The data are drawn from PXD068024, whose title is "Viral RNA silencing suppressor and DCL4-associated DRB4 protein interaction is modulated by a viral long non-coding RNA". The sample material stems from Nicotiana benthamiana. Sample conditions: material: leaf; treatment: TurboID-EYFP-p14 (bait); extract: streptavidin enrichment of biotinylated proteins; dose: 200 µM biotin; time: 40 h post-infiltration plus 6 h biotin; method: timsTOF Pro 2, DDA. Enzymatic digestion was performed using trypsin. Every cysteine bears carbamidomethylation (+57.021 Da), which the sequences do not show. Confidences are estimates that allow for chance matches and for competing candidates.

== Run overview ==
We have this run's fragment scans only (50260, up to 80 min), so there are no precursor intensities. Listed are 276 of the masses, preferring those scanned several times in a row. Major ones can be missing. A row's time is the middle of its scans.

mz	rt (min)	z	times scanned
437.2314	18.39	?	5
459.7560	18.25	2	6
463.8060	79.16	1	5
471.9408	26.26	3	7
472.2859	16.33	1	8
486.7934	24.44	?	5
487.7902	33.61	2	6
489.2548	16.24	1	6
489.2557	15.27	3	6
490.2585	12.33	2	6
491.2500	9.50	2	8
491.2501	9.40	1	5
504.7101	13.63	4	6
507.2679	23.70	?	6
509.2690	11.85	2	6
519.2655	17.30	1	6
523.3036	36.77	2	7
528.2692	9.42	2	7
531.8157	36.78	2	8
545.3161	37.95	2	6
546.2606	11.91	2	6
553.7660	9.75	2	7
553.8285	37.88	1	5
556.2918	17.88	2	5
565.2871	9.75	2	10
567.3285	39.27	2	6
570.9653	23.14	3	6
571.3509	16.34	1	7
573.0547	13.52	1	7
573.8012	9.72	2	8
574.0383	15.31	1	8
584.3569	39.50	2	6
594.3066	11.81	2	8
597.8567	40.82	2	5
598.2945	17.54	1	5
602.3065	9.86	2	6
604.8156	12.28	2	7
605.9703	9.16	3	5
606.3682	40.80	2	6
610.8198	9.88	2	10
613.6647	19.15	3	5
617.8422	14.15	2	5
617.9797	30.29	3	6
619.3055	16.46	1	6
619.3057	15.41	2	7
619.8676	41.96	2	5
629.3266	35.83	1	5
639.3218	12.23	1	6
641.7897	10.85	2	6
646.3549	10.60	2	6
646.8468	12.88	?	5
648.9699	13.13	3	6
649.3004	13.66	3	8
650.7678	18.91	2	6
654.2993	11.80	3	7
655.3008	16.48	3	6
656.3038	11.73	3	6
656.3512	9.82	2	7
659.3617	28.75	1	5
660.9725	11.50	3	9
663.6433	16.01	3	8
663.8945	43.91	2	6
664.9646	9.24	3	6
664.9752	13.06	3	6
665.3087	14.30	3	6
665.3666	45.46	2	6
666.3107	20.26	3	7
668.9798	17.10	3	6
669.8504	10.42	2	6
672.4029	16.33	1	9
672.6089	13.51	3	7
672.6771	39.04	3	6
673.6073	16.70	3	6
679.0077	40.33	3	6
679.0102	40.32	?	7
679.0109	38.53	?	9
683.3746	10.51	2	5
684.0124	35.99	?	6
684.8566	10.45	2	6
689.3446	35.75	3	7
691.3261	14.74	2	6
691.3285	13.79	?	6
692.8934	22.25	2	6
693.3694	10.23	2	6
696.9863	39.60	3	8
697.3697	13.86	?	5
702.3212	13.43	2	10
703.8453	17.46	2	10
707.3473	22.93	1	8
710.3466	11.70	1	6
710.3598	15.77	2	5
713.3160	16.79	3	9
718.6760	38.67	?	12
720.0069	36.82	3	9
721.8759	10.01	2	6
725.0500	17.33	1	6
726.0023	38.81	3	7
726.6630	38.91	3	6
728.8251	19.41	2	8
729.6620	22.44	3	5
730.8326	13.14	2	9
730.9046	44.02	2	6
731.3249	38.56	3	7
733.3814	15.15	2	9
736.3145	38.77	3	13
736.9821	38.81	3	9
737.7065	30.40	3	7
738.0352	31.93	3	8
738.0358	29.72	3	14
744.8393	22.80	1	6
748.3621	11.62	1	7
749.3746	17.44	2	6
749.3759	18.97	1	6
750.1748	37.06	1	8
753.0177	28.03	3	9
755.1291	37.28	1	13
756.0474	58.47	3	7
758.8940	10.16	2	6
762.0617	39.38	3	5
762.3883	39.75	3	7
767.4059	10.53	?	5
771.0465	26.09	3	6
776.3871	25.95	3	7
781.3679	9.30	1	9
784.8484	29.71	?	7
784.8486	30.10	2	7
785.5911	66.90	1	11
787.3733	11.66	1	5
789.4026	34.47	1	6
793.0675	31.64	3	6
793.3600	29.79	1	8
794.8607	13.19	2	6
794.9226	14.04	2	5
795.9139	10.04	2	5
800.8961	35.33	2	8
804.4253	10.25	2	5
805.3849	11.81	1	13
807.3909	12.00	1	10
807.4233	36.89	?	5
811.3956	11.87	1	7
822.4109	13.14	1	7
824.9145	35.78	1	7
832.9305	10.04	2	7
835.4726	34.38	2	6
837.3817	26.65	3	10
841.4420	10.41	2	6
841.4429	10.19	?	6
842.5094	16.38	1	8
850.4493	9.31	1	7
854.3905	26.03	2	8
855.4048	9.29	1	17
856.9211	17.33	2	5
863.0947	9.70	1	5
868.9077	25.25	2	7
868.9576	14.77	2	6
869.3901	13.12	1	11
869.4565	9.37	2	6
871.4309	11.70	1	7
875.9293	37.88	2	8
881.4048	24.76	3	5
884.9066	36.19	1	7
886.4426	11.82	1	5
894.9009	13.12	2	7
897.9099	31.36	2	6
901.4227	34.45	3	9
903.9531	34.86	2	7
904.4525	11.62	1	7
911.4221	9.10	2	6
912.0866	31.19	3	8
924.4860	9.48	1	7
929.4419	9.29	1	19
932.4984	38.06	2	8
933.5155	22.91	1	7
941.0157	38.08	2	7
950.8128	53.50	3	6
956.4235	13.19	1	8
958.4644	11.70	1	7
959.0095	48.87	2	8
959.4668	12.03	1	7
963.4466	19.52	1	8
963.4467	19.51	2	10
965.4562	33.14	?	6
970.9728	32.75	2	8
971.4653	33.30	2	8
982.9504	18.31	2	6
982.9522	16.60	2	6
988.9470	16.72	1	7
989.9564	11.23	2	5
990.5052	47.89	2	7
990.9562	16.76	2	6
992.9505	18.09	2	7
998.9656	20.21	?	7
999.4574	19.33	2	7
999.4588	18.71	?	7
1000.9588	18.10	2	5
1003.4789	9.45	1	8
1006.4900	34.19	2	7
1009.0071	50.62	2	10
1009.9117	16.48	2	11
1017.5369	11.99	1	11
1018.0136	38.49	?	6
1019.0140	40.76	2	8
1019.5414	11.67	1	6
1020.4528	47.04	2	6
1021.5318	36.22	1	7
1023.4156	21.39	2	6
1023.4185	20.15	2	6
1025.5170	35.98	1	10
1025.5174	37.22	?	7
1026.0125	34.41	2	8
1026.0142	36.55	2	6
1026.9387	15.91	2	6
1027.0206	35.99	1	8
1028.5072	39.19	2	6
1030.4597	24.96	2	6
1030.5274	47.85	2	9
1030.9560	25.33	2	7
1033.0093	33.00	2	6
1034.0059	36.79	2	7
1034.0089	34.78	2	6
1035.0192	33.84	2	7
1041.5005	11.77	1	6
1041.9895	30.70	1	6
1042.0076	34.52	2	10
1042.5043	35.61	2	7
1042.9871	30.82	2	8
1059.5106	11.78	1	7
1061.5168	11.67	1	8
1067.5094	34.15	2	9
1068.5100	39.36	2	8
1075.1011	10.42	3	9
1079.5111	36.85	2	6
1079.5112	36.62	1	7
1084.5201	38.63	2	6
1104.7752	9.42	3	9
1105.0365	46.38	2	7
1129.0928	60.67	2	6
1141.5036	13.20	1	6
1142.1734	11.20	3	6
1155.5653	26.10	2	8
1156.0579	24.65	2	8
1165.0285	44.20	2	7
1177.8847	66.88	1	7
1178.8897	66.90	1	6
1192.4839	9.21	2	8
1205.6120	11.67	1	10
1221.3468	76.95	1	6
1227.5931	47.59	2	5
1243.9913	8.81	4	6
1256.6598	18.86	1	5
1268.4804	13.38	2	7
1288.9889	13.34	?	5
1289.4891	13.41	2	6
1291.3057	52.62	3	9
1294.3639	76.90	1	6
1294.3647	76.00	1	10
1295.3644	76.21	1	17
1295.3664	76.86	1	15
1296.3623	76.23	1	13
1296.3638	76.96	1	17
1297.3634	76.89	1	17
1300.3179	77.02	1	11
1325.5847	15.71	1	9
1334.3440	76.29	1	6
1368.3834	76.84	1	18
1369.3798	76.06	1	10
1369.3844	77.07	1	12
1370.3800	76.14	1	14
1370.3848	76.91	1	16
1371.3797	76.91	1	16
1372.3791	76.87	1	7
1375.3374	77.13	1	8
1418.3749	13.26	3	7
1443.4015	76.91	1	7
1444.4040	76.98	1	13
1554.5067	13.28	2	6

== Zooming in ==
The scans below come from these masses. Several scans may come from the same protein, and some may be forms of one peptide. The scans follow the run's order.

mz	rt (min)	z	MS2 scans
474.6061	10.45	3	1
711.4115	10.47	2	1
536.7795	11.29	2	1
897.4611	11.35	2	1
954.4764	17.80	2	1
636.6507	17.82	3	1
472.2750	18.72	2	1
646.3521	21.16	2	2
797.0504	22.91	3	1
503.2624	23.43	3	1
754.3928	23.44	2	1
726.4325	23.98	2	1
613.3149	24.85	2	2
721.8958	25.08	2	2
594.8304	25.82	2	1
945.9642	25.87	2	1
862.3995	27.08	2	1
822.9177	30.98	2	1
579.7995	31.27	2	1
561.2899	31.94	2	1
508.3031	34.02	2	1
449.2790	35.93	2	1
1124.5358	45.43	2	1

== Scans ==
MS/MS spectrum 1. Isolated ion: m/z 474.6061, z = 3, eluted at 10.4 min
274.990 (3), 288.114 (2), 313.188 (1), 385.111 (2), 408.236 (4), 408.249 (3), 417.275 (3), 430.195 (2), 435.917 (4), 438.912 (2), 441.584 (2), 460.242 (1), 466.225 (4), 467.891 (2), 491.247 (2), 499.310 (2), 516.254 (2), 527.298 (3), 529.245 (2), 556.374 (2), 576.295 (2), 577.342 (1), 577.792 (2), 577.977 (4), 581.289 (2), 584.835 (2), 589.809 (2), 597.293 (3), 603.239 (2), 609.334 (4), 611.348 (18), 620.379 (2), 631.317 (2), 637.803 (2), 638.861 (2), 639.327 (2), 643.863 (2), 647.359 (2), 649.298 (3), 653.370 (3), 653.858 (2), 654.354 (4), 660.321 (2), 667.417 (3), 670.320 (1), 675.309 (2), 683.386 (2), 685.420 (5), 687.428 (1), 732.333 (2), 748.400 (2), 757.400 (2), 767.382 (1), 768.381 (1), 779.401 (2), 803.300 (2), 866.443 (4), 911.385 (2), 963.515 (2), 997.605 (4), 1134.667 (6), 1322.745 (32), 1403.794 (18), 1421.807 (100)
Peptide call: VTSHALQELKPAK (almost certain)
Source protein: ERBB-3 BINDING PROTEIN 1 (LOC107815326, A0A1S4C596, Nicotiana tabacum)
Peak identities:
1421.807  prec
1322.745  y12
611.348  y11++
1134.667  y10
685.420  y6
866.443  b8
609.334  b6
997.605  y9
667.417  y6-H2O
653.370  y12-NH3++
499.310  y9++
556.374  y5
441.584  y12+++
313.188  internal-ALQ

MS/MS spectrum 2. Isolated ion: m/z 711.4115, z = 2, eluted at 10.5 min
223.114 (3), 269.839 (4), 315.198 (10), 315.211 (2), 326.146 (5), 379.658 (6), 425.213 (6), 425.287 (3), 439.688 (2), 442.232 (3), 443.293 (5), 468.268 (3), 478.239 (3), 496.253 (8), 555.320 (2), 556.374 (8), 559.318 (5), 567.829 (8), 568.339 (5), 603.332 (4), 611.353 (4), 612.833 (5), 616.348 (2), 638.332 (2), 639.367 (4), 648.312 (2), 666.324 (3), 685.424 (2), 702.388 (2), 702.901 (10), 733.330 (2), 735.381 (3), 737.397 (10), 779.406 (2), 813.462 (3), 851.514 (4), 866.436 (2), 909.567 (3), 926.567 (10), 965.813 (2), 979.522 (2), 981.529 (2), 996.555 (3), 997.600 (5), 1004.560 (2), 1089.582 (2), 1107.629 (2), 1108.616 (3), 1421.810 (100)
Same neutral mass as scan 1, at another charge and at about the same time. Shared peaks include scan 1's b8, y5, y6, y9 and y11++.
Peptide call: VTSHALQELKPAK (almost certain)
Source protein: ERBB-3 BINDING PROTEIN 1 (LOC107815326, A0A1S4C596, Nicotiana tabacum)
Peak identities:
1421.810  prec
315.198  y3
737.397  b7
926.567  y8
702.901  prec-NH3++
496.253  b5
567.829  y10++
556.374  y5
425.213  b4
559.318  y10-NH3++
443.293  y4
326.146  internal-TSH
997.600  y9
611.353  y11++
478.239  b5-H2O
442.232  internal-ALQE
425.287  y4-H2O
1107.629  b10
979.522  b9
685.424  y6
866.436  b8

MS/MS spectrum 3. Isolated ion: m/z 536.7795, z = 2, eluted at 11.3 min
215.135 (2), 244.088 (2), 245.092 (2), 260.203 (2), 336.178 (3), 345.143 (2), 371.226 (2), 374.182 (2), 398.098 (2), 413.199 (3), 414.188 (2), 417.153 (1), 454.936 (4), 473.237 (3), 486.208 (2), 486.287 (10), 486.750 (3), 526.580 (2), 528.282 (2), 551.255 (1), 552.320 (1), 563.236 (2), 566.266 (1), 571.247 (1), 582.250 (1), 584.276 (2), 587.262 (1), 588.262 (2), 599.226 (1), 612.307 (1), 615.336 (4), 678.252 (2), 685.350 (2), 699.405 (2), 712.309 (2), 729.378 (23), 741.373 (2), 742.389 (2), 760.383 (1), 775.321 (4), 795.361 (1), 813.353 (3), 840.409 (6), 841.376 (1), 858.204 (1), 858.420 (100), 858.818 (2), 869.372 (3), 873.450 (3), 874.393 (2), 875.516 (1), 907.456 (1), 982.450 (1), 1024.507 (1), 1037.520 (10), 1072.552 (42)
Peptide call: TIENEPEIK (almost certain)
Source protein: ERBB-3 BINDING PROTEIN 1 (LOC107815326, A0A1S4C596, Nicotiana tabacum)
Peak identities:
858.420  y7
729.378  y6
486.287  y4
840.409  y7-H2O
615.336  y5
813.353  b7
215.135  b2
371.226  y3-H2O
841.376  y7-NH3
587.262  b5
795.361  b7-H2O

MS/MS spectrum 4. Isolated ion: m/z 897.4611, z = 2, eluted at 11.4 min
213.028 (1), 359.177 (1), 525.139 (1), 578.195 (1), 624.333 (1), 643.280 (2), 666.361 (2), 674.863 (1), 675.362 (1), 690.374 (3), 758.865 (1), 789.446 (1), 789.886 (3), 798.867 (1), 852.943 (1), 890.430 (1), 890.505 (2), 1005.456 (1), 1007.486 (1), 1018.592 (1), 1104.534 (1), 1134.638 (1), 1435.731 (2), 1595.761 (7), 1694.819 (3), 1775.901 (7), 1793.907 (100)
Peptide call: VVCSTNDKTVSVEVTR (almost certain)
Source protein: Small ribosomal subunit protein uS17c (LOC107815349, A0A1S4C661, Nicotiana tabacum)
Peak identities:
1793.907  prec
1595.761  y14
1694.819  y15
789.886  y14-NH3++
690.374  y6
643.280  b6-H2O
890.505  y8
1435.731  y13
1018.592  y9
1104.534  b10
675.362  y12++ isotope
789.446  y7
359.177  b3
624.333  y11++
674.863  y12++
1005.456  b9

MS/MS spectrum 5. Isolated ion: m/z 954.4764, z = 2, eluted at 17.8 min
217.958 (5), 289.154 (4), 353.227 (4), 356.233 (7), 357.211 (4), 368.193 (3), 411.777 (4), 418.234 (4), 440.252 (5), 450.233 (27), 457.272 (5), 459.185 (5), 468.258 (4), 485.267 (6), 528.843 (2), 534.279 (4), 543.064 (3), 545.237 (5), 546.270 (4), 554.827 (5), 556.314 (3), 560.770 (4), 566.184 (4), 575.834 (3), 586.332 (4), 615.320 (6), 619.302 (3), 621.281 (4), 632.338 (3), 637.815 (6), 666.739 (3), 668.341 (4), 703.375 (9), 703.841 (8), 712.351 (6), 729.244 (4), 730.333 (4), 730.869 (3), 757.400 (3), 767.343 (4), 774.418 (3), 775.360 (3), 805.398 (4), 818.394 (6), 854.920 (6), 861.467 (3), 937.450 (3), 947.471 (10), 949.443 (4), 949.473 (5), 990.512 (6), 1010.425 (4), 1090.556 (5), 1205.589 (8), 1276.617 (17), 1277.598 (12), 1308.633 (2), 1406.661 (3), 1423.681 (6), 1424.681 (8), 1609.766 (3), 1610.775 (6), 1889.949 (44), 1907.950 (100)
Peptide call: QAVSVFADTQSNEIKDR (almost certain)
Source protein: Beta-adaptin-like protein (LOC104233941, A0A1U7XFI1, Nicotiana sylvestris)
Peak identities:
1907.950  prec
1276.617  y11
703.375  b7
1205.589  y10
703.841  y12-NH3++
1424.681  y12 isotope
1423.681  y12
485.267  b5
615.320  b6-NH3
818.394  b8
1610.775  y14 isotope
712.351  y12++
854.920  y15++
459.185  internal-QSNE
1090.556  y9
357.211  internal-IKD
805.398  y14++
418.234  y3
1406.661  y12-NH3
1609.766  y14
774.418  y6
368.193  b4-H2O
632.338  b6

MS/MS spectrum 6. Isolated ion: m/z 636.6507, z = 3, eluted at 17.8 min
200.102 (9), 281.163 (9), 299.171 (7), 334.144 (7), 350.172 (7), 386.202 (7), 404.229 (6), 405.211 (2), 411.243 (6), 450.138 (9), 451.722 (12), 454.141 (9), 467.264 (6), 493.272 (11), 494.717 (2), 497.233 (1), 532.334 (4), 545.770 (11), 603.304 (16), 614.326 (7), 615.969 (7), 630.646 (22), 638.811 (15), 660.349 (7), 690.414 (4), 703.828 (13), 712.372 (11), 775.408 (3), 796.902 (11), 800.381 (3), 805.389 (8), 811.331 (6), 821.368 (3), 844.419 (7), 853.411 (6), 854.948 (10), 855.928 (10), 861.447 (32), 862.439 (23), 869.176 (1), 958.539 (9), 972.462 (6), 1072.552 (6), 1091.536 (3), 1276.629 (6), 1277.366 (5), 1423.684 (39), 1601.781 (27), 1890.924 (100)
Same neutral mass as scan 5, in a different charge state and at about the same time. Shared peaks include that scan's y11, y12 and y14++.
Peptide call: QAVSVFADTQSNEIKDR (highly likely)
Source protein: Beta-adaptin-like protein (LOC104233941, A0A1U7XFI1, Nicotiana sylvestris)
Peak identities:
1423.684  y12
861.447  y7
1601.781  b15-NH3
630.646  prec-H2O+++
638.811  y11++
703.828  y12-NH3++
545.770  y9++
200.102  b2
281.163  b3-H2O
805.389  y14++
386.202  b4
299.171  b3
844.419  y7-NH3
614.326  b6-H2O
972.462  y8-NH3
1072.552  y9-H2O
1276.629  y11
467.264  b5-H2O
800.381  b8-H2O
405.211  internal-SVFA

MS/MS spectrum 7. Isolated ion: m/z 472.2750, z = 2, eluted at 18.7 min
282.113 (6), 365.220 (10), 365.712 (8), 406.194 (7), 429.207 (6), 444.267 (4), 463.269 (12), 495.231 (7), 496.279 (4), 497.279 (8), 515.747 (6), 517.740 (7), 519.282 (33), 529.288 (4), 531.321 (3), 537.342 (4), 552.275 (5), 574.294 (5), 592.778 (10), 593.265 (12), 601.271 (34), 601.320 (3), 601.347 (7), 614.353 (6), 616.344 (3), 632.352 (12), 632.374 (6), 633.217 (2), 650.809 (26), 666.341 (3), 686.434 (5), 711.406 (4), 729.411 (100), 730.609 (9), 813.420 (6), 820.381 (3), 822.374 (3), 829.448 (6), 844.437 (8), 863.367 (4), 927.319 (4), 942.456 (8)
Peptide call: LTPILGDSK (highly likely)
Source protein: 26S proteasome non-ATPase regulatory subunit 2 homolog (LOC104242380, A0A1U7Y8Z4, Nicotiana sylvestris)
Peak identities:
729.411  y7
519.282  y5
632.352  y6
463.269  prec-H2O++
406.194  y4
614.353  y6-H2O
813.420  y8-NH3
711.406  y7-H2O
496.279  internal-PILGD

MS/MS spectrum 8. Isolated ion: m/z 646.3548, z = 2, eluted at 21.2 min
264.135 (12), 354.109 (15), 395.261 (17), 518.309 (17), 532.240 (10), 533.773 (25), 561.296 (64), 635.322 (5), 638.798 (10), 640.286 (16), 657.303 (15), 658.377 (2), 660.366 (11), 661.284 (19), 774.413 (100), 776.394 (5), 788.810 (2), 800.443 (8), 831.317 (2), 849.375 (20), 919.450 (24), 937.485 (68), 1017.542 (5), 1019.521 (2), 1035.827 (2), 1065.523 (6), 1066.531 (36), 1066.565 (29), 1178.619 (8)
Peptide call: LLQYNVSVAER (almost certain)
Source protein: Beta-adaptin-like protein (LOC104233941, A0A1U7XFI1, Nicotiana sylvestris)
Peak identities:
774.413  y7
937.485  y8
561.296  y5
919.450  y8-H2O
660.366  y6
800.443  b7-H2O
1178.619  y10
1065.523  y9

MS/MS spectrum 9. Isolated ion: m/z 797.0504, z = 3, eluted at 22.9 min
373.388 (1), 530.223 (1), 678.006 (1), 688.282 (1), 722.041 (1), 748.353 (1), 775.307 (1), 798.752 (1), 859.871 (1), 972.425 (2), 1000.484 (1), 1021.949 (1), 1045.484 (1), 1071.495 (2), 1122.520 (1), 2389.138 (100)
Peptide call: [Acetyl]-SDDEREERELDLTSPEVVTK (about even)
Source protein: ERBB-3 BINDING PROTEIN 1 (LOC107815326, A0A1S4C596, Nicotiana tabacum), if the peptide is right
Peak identities:
2389.138  prec
1071.495  b18++
972.425  b16++
1021.949  b17++
530.223  b8++

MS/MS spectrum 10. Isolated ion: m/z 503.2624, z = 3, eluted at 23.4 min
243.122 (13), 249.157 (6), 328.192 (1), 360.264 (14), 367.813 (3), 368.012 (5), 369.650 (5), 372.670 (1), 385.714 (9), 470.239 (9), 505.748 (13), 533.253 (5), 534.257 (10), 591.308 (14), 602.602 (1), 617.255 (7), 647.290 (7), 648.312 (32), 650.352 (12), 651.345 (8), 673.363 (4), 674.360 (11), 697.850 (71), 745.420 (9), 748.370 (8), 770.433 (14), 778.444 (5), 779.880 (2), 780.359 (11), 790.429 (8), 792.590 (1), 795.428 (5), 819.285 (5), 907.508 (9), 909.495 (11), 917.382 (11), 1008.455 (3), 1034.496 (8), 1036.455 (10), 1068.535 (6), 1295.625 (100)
Peptide call: IVDLCEKGDAFIK (almost certain)
Source protein: ERBB-3 BINDING PROTEIN 1 (LOC107815326, A0A1S4C596, Nicotiana tabacum)
Peak identities:
1295.625  y11
697.850  y12++
648.312  y11++
650.352  y6
534.257  y9++
778.444  y7
328.192  b3

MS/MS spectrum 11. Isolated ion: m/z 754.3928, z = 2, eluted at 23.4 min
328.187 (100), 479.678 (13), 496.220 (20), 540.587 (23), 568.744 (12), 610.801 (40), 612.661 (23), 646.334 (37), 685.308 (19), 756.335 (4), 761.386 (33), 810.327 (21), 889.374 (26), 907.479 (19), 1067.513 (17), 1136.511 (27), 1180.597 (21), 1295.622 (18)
Peptide call: IVDLCEKGDAFIK (highly likely)
Source protein: ERBB-3 BINDING PROTEIN 1 (LOC107815326, A0A1S4C596, Nicotiana tabacum)
Peak identities:
328.187  b3
1180.597  y10
907.479  y8
1295.622  y11
1067.513  y9

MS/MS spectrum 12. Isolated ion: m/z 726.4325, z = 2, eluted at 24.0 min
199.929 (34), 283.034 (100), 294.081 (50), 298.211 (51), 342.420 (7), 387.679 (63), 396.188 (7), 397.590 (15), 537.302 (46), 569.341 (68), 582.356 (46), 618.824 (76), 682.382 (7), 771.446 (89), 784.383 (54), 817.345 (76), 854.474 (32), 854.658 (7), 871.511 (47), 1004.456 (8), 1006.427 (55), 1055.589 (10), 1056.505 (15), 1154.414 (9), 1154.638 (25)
Peptide call: AILVGQVGQTPIQK (highly likely)
Source protein: Single-stranded DNA-binding protein, mitochondrial (LOC104231127, A0A1U7WR15, Nicotiana sylvestris)
Peak identities:
771.446  y7
298.211  b3
582.356  b6
1154.638  y11
1055.589  y10

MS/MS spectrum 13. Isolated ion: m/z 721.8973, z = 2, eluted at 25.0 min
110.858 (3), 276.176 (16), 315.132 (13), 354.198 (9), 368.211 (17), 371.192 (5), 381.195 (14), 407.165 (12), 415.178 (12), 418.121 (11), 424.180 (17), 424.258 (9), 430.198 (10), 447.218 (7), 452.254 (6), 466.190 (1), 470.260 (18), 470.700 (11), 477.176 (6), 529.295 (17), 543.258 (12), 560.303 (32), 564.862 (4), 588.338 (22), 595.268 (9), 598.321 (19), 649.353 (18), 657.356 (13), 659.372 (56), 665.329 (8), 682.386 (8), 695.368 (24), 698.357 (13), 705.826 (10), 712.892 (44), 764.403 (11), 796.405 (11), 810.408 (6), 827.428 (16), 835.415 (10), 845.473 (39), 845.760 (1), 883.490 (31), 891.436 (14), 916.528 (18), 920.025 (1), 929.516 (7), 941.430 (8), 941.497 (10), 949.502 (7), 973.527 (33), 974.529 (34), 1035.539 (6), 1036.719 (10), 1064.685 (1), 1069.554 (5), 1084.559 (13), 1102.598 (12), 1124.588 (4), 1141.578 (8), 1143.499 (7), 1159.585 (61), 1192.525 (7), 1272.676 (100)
Peptide call: AVLGEGASVVLDGQK (almost certain)
Source protein: Epimerase family protein SDR39U1 isoform X1 (LOC104226715, A0A1U7WEH5, Nicotiana sylvestris)
Peak identities:
1272.676  y13
1159.585  y12
659.372  y6
712.892  prec-H2O++
845.473  y8
974.529  y10 isotope
973.527  y10
560.303  y5
883.490  b10
598.321  b7
470.260  b5
1084.559  y11-H2O
315.132  internal-GEGA
430.198  y4-NH3
1141.578  y12-H2O
447.218  y4
452.254  b5-H2O

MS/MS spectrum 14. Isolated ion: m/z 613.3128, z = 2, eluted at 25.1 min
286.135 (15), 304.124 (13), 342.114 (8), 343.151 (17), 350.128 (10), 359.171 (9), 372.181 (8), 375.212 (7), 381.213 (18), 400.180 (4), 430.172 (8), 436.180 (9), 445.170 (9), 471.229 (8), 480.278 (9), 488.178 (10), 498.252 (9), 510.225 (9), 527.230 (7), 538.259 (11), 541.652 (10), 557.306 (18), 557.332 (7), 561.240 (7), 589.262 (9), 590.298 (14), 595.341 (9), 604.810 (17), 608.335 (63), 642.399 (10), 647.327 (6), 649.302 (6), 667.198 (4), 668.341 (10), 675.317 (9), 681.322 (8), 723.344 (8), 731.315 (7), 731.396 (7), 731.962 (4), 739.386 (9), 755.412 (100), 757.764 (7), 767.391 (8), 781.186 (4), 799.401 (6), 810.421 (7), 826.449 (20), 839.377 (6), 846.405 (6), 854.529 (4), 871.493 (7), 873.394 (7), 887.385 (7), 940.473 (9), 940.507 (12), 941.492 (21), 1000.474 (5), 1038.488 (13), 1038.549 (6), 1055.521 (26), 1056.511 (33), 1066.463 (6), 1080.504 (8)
Peptide call: GIDNAFQVYAK (almost certain)
Source protein: Protein unc-13 homolog (LOC107803312, A0AC58RME6, Nicotiana tabacum)
Peak identities:
755.412  y6
608.335  y5
1055.521  y9
826.449  y7
381.213  y3
604.810  prec-NH3++
286.135  b3
1038.488  y9-NH3
480.278  y4
940.473  y8
471.229  b5
400.180  b4

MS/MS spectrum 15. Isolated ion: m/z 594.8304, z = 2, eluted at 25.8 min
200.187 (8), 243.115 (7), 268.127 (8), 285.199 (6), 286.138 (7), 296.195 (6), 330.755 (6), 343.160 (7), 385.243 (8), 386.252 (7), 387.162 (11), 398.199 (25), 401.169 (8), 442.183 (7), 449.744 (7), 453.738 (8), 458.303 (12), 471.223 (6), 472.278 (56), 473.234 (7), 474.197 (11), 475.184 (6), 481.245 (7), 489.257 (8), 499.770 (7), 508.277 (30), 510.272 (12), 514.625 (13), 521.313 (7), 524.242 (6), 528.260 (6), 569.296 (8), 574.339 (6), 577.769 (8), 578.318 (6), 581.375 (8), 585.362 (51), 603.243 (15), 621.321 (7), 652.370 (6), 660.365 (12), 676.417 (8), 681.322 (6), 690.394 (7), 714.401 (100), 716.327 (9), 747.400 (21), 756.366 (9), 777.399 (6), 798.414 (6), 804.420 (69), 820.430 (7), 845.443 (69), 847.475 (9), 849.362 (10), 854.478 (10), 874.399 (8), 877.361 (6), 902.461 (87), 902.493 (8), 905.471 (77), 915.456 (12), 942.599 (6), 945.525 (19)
Peptide call: GIITGSSDGLLR (highly likely)
Source protein: Uncharacterized protein LOC104216452 isoform X1 (LOC104216452, A0A1U7VIQ2, Nicotiana sylvestris)
Peak identities:
905.471  y9
804.420  y8
747.400  y7
660.365  y6
458.303  y4
385.243  b4
Probably mixed in: GDLGMEIPVEK (2+), giving b3 286.138, b4 343.160, y4 472.278, b5 474.197, y5 585.362, b6 603.243, y6 714.401, b7 716.327, y7 845.443, y8 902.461

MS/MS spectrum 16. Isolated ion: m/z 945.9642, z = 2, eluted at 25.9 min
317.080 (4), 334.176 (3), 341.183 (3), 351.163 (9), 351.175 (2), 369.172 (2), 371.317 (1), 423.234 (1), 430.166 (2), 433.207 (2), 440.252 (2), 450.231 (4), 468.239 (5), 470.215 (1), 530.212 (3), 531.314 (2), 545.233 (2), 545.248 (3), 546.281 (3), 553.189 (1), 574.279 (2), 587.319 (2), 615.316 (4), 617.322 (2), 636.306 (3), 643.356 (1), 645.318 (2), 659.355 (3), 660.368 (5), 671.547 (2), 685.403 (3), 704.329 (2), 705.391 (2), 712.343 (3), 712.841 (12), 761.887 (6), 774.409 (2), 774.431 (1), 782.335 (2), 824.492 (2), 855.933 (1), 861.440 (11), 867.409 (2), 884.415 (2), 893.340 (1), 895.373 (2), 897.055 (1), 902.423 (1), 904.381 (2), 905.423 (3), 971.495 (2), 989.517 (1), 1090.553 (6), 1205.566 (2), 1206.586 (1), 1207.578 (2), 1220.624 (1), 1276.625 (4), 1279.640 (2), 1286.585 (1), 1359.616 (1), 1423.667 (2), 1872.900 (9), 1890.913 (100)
Against scan 6, this peptide measures about 17.02 Da lighter. The peaks in common include that scan's y7, y11 and y12.
Peptide call: [Gln->pyro-Glu]-QAVSVFADTQSNEIKDR (almost certain)
Source protein: Beta-adaptin-like protein (LOC104233941, A0A1U7XFI1, Nicotiana sylvestris)
Peak identities:
1890.913  prec
861.440  y7
351.163  b4-H2O
1090.553  y9
761.887  y13++
660.368  y5
468.239  b5
615.316  b6
1276.625  y11
450.231  b5-H2O
341.183  a4
712.343  y12++
334.176  internal-SVF
440.252  a5
587.319  a6
971.495  y8-H2O
774.409  y6
1205.566  y10
884.415  b9-H2O
433.207  internal-VFAD
369.172  b4
1423.667  y12
902.423  b9
989.517  y8

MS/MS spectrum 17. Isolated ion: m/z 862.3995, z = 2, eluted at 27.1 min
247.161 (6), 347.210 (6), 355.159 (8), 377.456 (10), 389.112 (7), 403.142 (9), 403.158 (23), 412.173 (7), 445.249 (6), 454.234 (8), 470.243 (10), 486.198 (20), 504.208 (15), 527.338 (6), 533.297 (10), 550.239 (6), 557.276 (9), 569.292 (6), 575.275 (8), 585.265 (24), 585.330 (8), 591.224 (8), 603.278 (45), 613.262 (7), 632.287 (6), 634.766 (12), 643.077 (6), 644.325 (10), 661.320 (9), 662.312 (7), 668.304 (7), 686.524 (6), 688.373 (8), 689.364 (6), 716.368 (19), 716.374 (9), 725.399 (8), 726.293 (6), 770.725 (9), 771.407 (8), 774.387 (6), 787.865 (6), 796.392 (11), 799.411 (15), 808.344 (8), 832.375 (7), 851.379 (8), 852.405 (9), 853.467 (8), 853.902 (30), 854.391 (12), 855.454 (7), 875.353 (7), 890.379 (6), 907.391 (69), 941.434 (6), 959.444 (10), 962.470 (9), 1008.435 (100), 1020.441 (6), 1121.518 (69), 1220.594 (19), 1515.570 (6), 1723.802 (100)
Peptide call: MVGDTVITGSDDWTAR (highly likely)
Source protein: Uncharacterized protein LOC104216452 isoform X1 (LOC104216452, A0A1U7VIQ2, Nicotiana sylvestris)
Peak identities:
1008.435  y9
1121.518  y10
907.391  y8
603.278  b6
853.902  prec-NH3++
585.265  b6-H2O
403.158  b4
486.198  b5-H2O
716.368  b7
1220.594  y11
799.411  b8-H2O
504.208  b5
661.320  y12++
832.375  y7-H2O
890.379  y8-NH3
347.210  y3
787.865  y15-H2O++

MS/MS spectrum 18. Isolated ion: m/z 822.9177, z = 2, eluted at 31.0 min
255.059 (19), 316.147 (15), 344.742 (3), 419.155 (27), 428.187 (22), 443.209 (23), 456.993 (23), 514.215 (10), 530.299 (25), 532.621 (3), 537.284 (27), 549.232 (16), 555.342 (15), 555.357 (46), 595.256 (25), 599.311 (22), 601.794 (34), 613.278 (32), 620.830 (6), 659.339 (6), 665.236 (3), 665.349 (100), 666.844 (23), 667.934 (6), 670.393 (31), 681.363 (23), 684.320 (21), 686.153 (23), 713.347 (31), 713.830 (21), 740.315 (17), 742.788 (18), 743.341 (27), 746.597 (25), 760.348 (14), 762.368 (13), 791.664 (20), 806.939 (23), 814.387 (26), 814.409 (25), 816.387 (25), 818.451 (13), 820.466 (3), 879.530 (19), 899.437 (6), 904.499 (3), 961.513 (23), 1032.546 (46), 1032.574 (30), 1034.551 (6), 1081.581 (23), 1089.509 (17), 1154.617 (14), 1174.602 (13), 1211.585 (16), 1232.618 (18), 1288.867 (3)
Peptide call: VSEPAEAGSFDPLIGR (highly likely)
Source protein: Uncharacterized protein LOC104222660 isoform X1 (LOC104222660, A0A1U7W0S3, Nicotiana sylvestris)
Peak identities:
665.349  y13++
555.357  y5
1032.546  y10
613.278  b6
670.393  y6
814.409  prec-NH3++
961.513  y9
684.320  b7
1232.618  y12
316.147  b3
904.499  y8

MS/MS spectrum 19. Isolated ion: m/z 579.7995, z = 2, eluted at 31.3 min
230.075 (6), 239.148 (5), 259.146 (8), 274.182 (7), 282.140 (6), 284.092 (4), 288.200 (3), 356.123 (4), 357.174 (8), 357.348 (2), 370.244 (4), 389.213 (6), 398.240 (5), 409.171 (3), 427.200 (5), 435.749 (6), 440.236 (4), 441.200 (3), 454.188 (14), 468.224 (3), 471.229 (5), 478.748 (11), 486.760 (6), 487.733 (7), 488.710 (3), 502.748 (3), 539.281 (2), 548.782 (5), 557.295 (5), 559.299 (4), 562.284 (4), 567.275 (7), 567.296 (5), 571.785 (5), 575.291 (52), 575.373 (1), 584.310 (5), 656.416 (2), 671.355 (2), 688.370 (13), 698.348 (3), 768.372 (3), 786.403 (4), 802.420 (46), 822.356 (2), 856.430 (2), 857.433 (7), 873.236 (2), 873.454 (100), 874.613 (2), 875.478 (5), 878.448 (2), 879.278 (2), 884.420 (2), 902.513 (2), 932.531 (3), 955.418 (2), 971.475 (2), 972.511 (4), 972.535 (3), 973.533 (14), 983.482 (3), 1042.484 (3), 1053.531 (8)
Peptide call: DAVANIWDVR (almost certain)
Source protein: Uncharacterized protein LOC104216452 isoform X1 (LOC104216452, A0A1U7VIQ2, Nicotiana sylvestris)
Peak identities:
873.454  y7
575.291  y4
802.420  y6
454.188  b5-NH3
688.370  y5
357.174  b4
274.182  y2
567.275  b6-NH3
486.760  y8++
389.213  y3
398.240  internal-VANI
584.310  b6
471.229  b5
972.535  y8
856.430  y7-NH3
671.355  y5-NH3

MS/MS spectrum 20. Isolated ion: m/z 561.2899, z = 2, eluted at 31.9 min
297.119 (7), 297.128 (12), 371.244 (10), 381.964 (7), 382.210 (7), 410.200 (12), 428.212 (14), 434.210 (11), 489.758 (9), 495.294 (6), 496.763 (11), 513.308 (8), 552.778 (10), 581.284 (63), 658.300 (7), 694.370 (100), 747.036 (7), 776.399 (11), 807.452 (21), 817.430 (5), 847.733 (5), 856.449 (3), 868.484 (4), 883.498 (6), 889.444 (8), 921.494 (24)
Peptide call: EANLLFCVR (almost certain)
Source protein: 26S proteasome non-ATPase regulatory subunit 2 homolog (LOC104242380, A0A1U7Y8Z4, Nicotiana sylvestris)
Peak identities:
694.370  y5
581.284  y4
921.494  y7
807.452  y6
428.212  b4
410.200  b4-H2O
552.778  prec-NH3++
297.119  b3-H2O

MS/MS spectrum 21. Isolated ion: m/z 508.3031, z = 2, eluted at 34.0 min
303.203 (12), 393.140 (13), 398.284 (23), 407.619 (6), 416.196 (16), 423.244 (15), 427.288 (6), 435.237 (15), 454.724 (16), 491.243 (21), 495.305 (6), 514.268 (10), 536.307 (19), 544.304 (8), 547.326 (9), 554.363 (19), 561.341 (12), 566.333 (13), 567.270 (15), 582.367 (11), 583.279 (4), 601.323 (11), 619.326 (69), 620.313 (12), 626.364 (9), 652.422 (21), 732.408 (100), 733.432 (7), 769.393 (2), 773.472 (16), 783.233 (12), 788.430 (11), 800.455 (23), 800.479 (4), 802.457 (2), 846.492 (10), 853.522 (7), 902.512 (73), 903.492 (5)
Peptide call: LGLLNAMVGK (almost certain)
Source protein: Protein unc-13 homolog (LOC107803312, A0AC58RME6, Nicotiana tabacum)
Peak identities:
732.408  y7
902.512  y9
619.326  y6
554.363  a6
416.196  internal-NAMV
423.244  y8++
303.203  y3
582.367  b6

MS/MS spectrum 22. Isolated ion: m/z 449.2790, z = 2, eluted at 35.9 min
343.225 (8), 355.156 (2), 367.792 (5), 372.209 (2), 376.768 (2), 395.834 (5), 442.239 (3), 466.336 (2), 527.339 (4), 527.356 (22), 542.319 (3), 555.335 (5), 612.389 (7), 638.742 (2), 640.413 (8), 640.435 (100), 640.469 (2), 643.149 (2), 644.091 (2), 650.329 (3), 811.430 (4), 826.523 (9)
Peptide call: AWLALPVK (almost certain)
Source protein: ERBB-3 BINDING PROTEIN 1 (LOC107815326, A0A1S4C596, Nicotiana tabacum)
Peak identities:
640.435  y6
527.356  y5
826.523  y7
555.335  b5
527.339  a5
442.239  b4

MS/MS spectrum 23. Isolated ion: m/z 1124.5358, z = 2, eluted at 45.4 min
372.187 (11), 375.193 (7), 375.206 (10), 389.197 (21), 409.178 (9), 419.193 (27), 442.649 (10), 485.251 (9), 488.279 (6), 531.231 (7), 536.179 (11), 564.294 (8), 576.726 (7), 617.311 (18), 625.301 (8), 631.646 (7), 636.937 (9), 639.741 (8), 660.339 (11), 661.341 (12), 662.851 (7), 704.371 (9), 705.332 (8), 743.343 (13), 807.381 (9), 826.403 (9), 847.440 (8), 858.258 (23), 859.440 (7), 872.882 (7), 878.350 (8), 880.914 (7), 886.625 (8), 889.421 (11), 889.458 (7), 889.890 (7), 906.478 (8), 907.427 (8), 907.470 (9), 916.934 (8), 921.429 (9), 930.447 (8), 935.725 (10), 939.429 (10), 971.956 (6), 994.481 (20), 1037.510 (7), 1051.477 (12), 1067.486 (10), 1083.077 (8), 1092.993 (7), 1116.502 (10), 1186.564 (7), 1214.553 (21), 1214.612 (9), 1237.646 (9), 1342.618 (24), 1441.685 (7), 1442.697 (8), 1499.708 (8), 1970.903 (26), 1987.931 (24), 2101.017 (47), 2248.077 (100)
Peptide call: YQAHDPLNQFQVGDFVQLE (almost certain)
Source protein: Small ribosomal subunit protein uS17c (LOC107815349, A0A1S4C661, Nicotiana tabacum)
Peak identities:
2248.077  prec
2101.017  b18
419.193  internal-VGDF
1970.903  b17-NH3
1987.931  b17
1342.618  b11
389.197  y3
1214.553  b10
994.481  b17++
889.421  y8-NH3
1067.486  b9
375.206  internal-FQV
939.429  b8
807.381  y7
921.429  b8-H2O
1442.697  b12 isotope
930.447  b16++
1441.685  b12
1186.564  a10
880.914  b15++
488.279  y4

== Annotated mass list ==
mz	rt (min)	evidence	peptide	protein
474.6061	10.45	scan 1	VTSHALQELKPAK	ERBB-3 BINDING PROTEIN 1 (A0A1S4C596)
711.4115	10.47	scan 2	VTSHALQELKPAK	ERBB-3 BINDING PROTEIN 1 (A0A1S4C596)
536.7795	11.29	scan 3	TIENEPEIK	ERBB-3 BINDING PROTEIN 1 (A0A1S4C596)
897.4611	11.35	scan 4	VVCSTNDKTVSVEVTR	Small ribosomal subunit protein uS17c (A0A1S4C661)
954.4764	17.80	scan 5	QAVSVFADTQSNEIKDR	Beta-adaptin-like protein (A0A1U7XFI1)
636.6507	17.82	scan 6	QAVSVFADTQSNEIKDR	Beta-adaptin-like protein (A0A1U7XFI1)
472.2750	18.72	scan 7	LTPILGDSK	26S proteasome non-ATPase regulatory subunit 2 homolog (A0A1U7Y8Z4)
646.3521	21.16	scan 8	LLQYNVSVAER	Beta-adaptin-like protein (A0A1U7XFI1)
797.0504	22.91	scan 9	[Acetyl]-SDDEREERELDLTSPEVVTK (uncertain)	ERBB-3 BINDING PROTEIN 1 (A0A1S4C596), if the peptide is right
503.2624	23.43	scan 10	IVDLCEKGDAFIK	ERBB-3 BINDING PROTEIN 1 (A0A1S4C596)
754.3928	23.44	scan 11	IVDLCEKGDAFIK	ERBB-3 BINDING PROTEIN 1 (A0A1S4C596)
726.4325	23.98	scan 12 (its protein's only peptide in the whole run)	AILVGQVGQTPIQK	Single-stranded DNA-binding protein, mitochondrial (A0A1U7WR15) (rests on one peptide)
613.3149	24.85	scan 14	GIDNAFQVYAK	Protein unc-13 homolog (A0AC58RME6)
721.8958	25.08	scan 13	AVLGEGASVVLDGQK	Epimerase family protein SDR39U1 isoform X1 (A0A1U7WEH5)
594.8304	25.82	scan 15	GIITGSSDGLLR	Uncharacterized protein LOC104216452 isoform X1 (A0A1U7VIQ2)
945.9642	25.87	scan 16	[Gln->pyro-Glu]-QAVSVFADTQSNEIKDR	Beta-adaptin-like protein (A0A1U7XFI1)
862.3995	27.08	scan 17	MVGDTVITGSDDWTAR	Uncharacterized protein LOC104216452 isoform X1 (A0A1U7VIQ2)
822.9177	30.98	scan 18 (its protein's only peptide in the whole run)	VSEPAEAGSFDPLIGR	Uncharacterized protein LOC104222660 isoform X1 (A0A1U7W0S3) (rests on one peptide)
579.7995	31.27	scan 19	DAVANIWDVR	Uncharacterized protein LOC104216452 isoform X1 (A0A1U7VIQ2)
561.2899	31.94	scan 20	EANLLFCVR	26S proteasome non-ATPase regulatory subunit 2 homolog (A0A1U7Y8Z4)
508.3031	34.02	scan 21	LGLLNAMVGK	Protein unc-13 homolog (A0AC58RME6)
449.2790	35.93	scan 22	AWLALPVK	ERBB-3 BINDING PROTEIN 1 (A0A1S4C596)
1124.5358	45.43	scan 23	YQAHDPLNQFQVGDFVQLE	Small ribosomal subunit protein uS17c (A0A1S4C661)

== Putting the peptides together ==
- Scans 1, 2, 3, 10, 11 and 22: 4 peptides of ERBB-3 BINDING PROTEIN 1 (LOC107815326, A0A1S4C596, Nicotiana tabacum). These scans cover residues 46-58 and 329-358 of its 387 residues. Scan 9 may belong here too.
- Scans 4 and 23: 2 peptides of Small ribosomal subunit protein uS17c (LOC107815349, A0A1S4C661, Nicotiana tabacum). These scans cover residues 65-80 and 97-115 of its 158 residues.
- Scans 5, 6, 8 and 16: 2 peptides of Beta-adaptin-like protein (LOC104233941, A0A1U7XFI1, Nicotiana sylvestris). These scans cover residues 549-559 and 566-582 of its 840 residues.
- Scans 7 and 20: 2 peptides of 26S proteasome non-ATPase regulatory subunit 2 homolog (LOC104242380, A0A1U7Y8Z4, Nicotiana sylvestris). These scans cover residues 514-522 and 745-753 of its 900 residues.
- Scans 14 and 21: 2 peptides of Protein unc-13 homolog (LOC107803312, A0AC58RME6, Nicotiana tabacum). These scans cover residues 282-291 and 789-799 of its 1110 residues.
- Scans 15, 17 and 19: 3 peptides of Uncharacterized protein LOC104216452 isoform X1 (LOC104216452, A0A1U7VIQ2, Nicotiana sylvestris). These scans cover residues 1022-1031, 1051-1066 and 1097-1108 of its 1215 residues.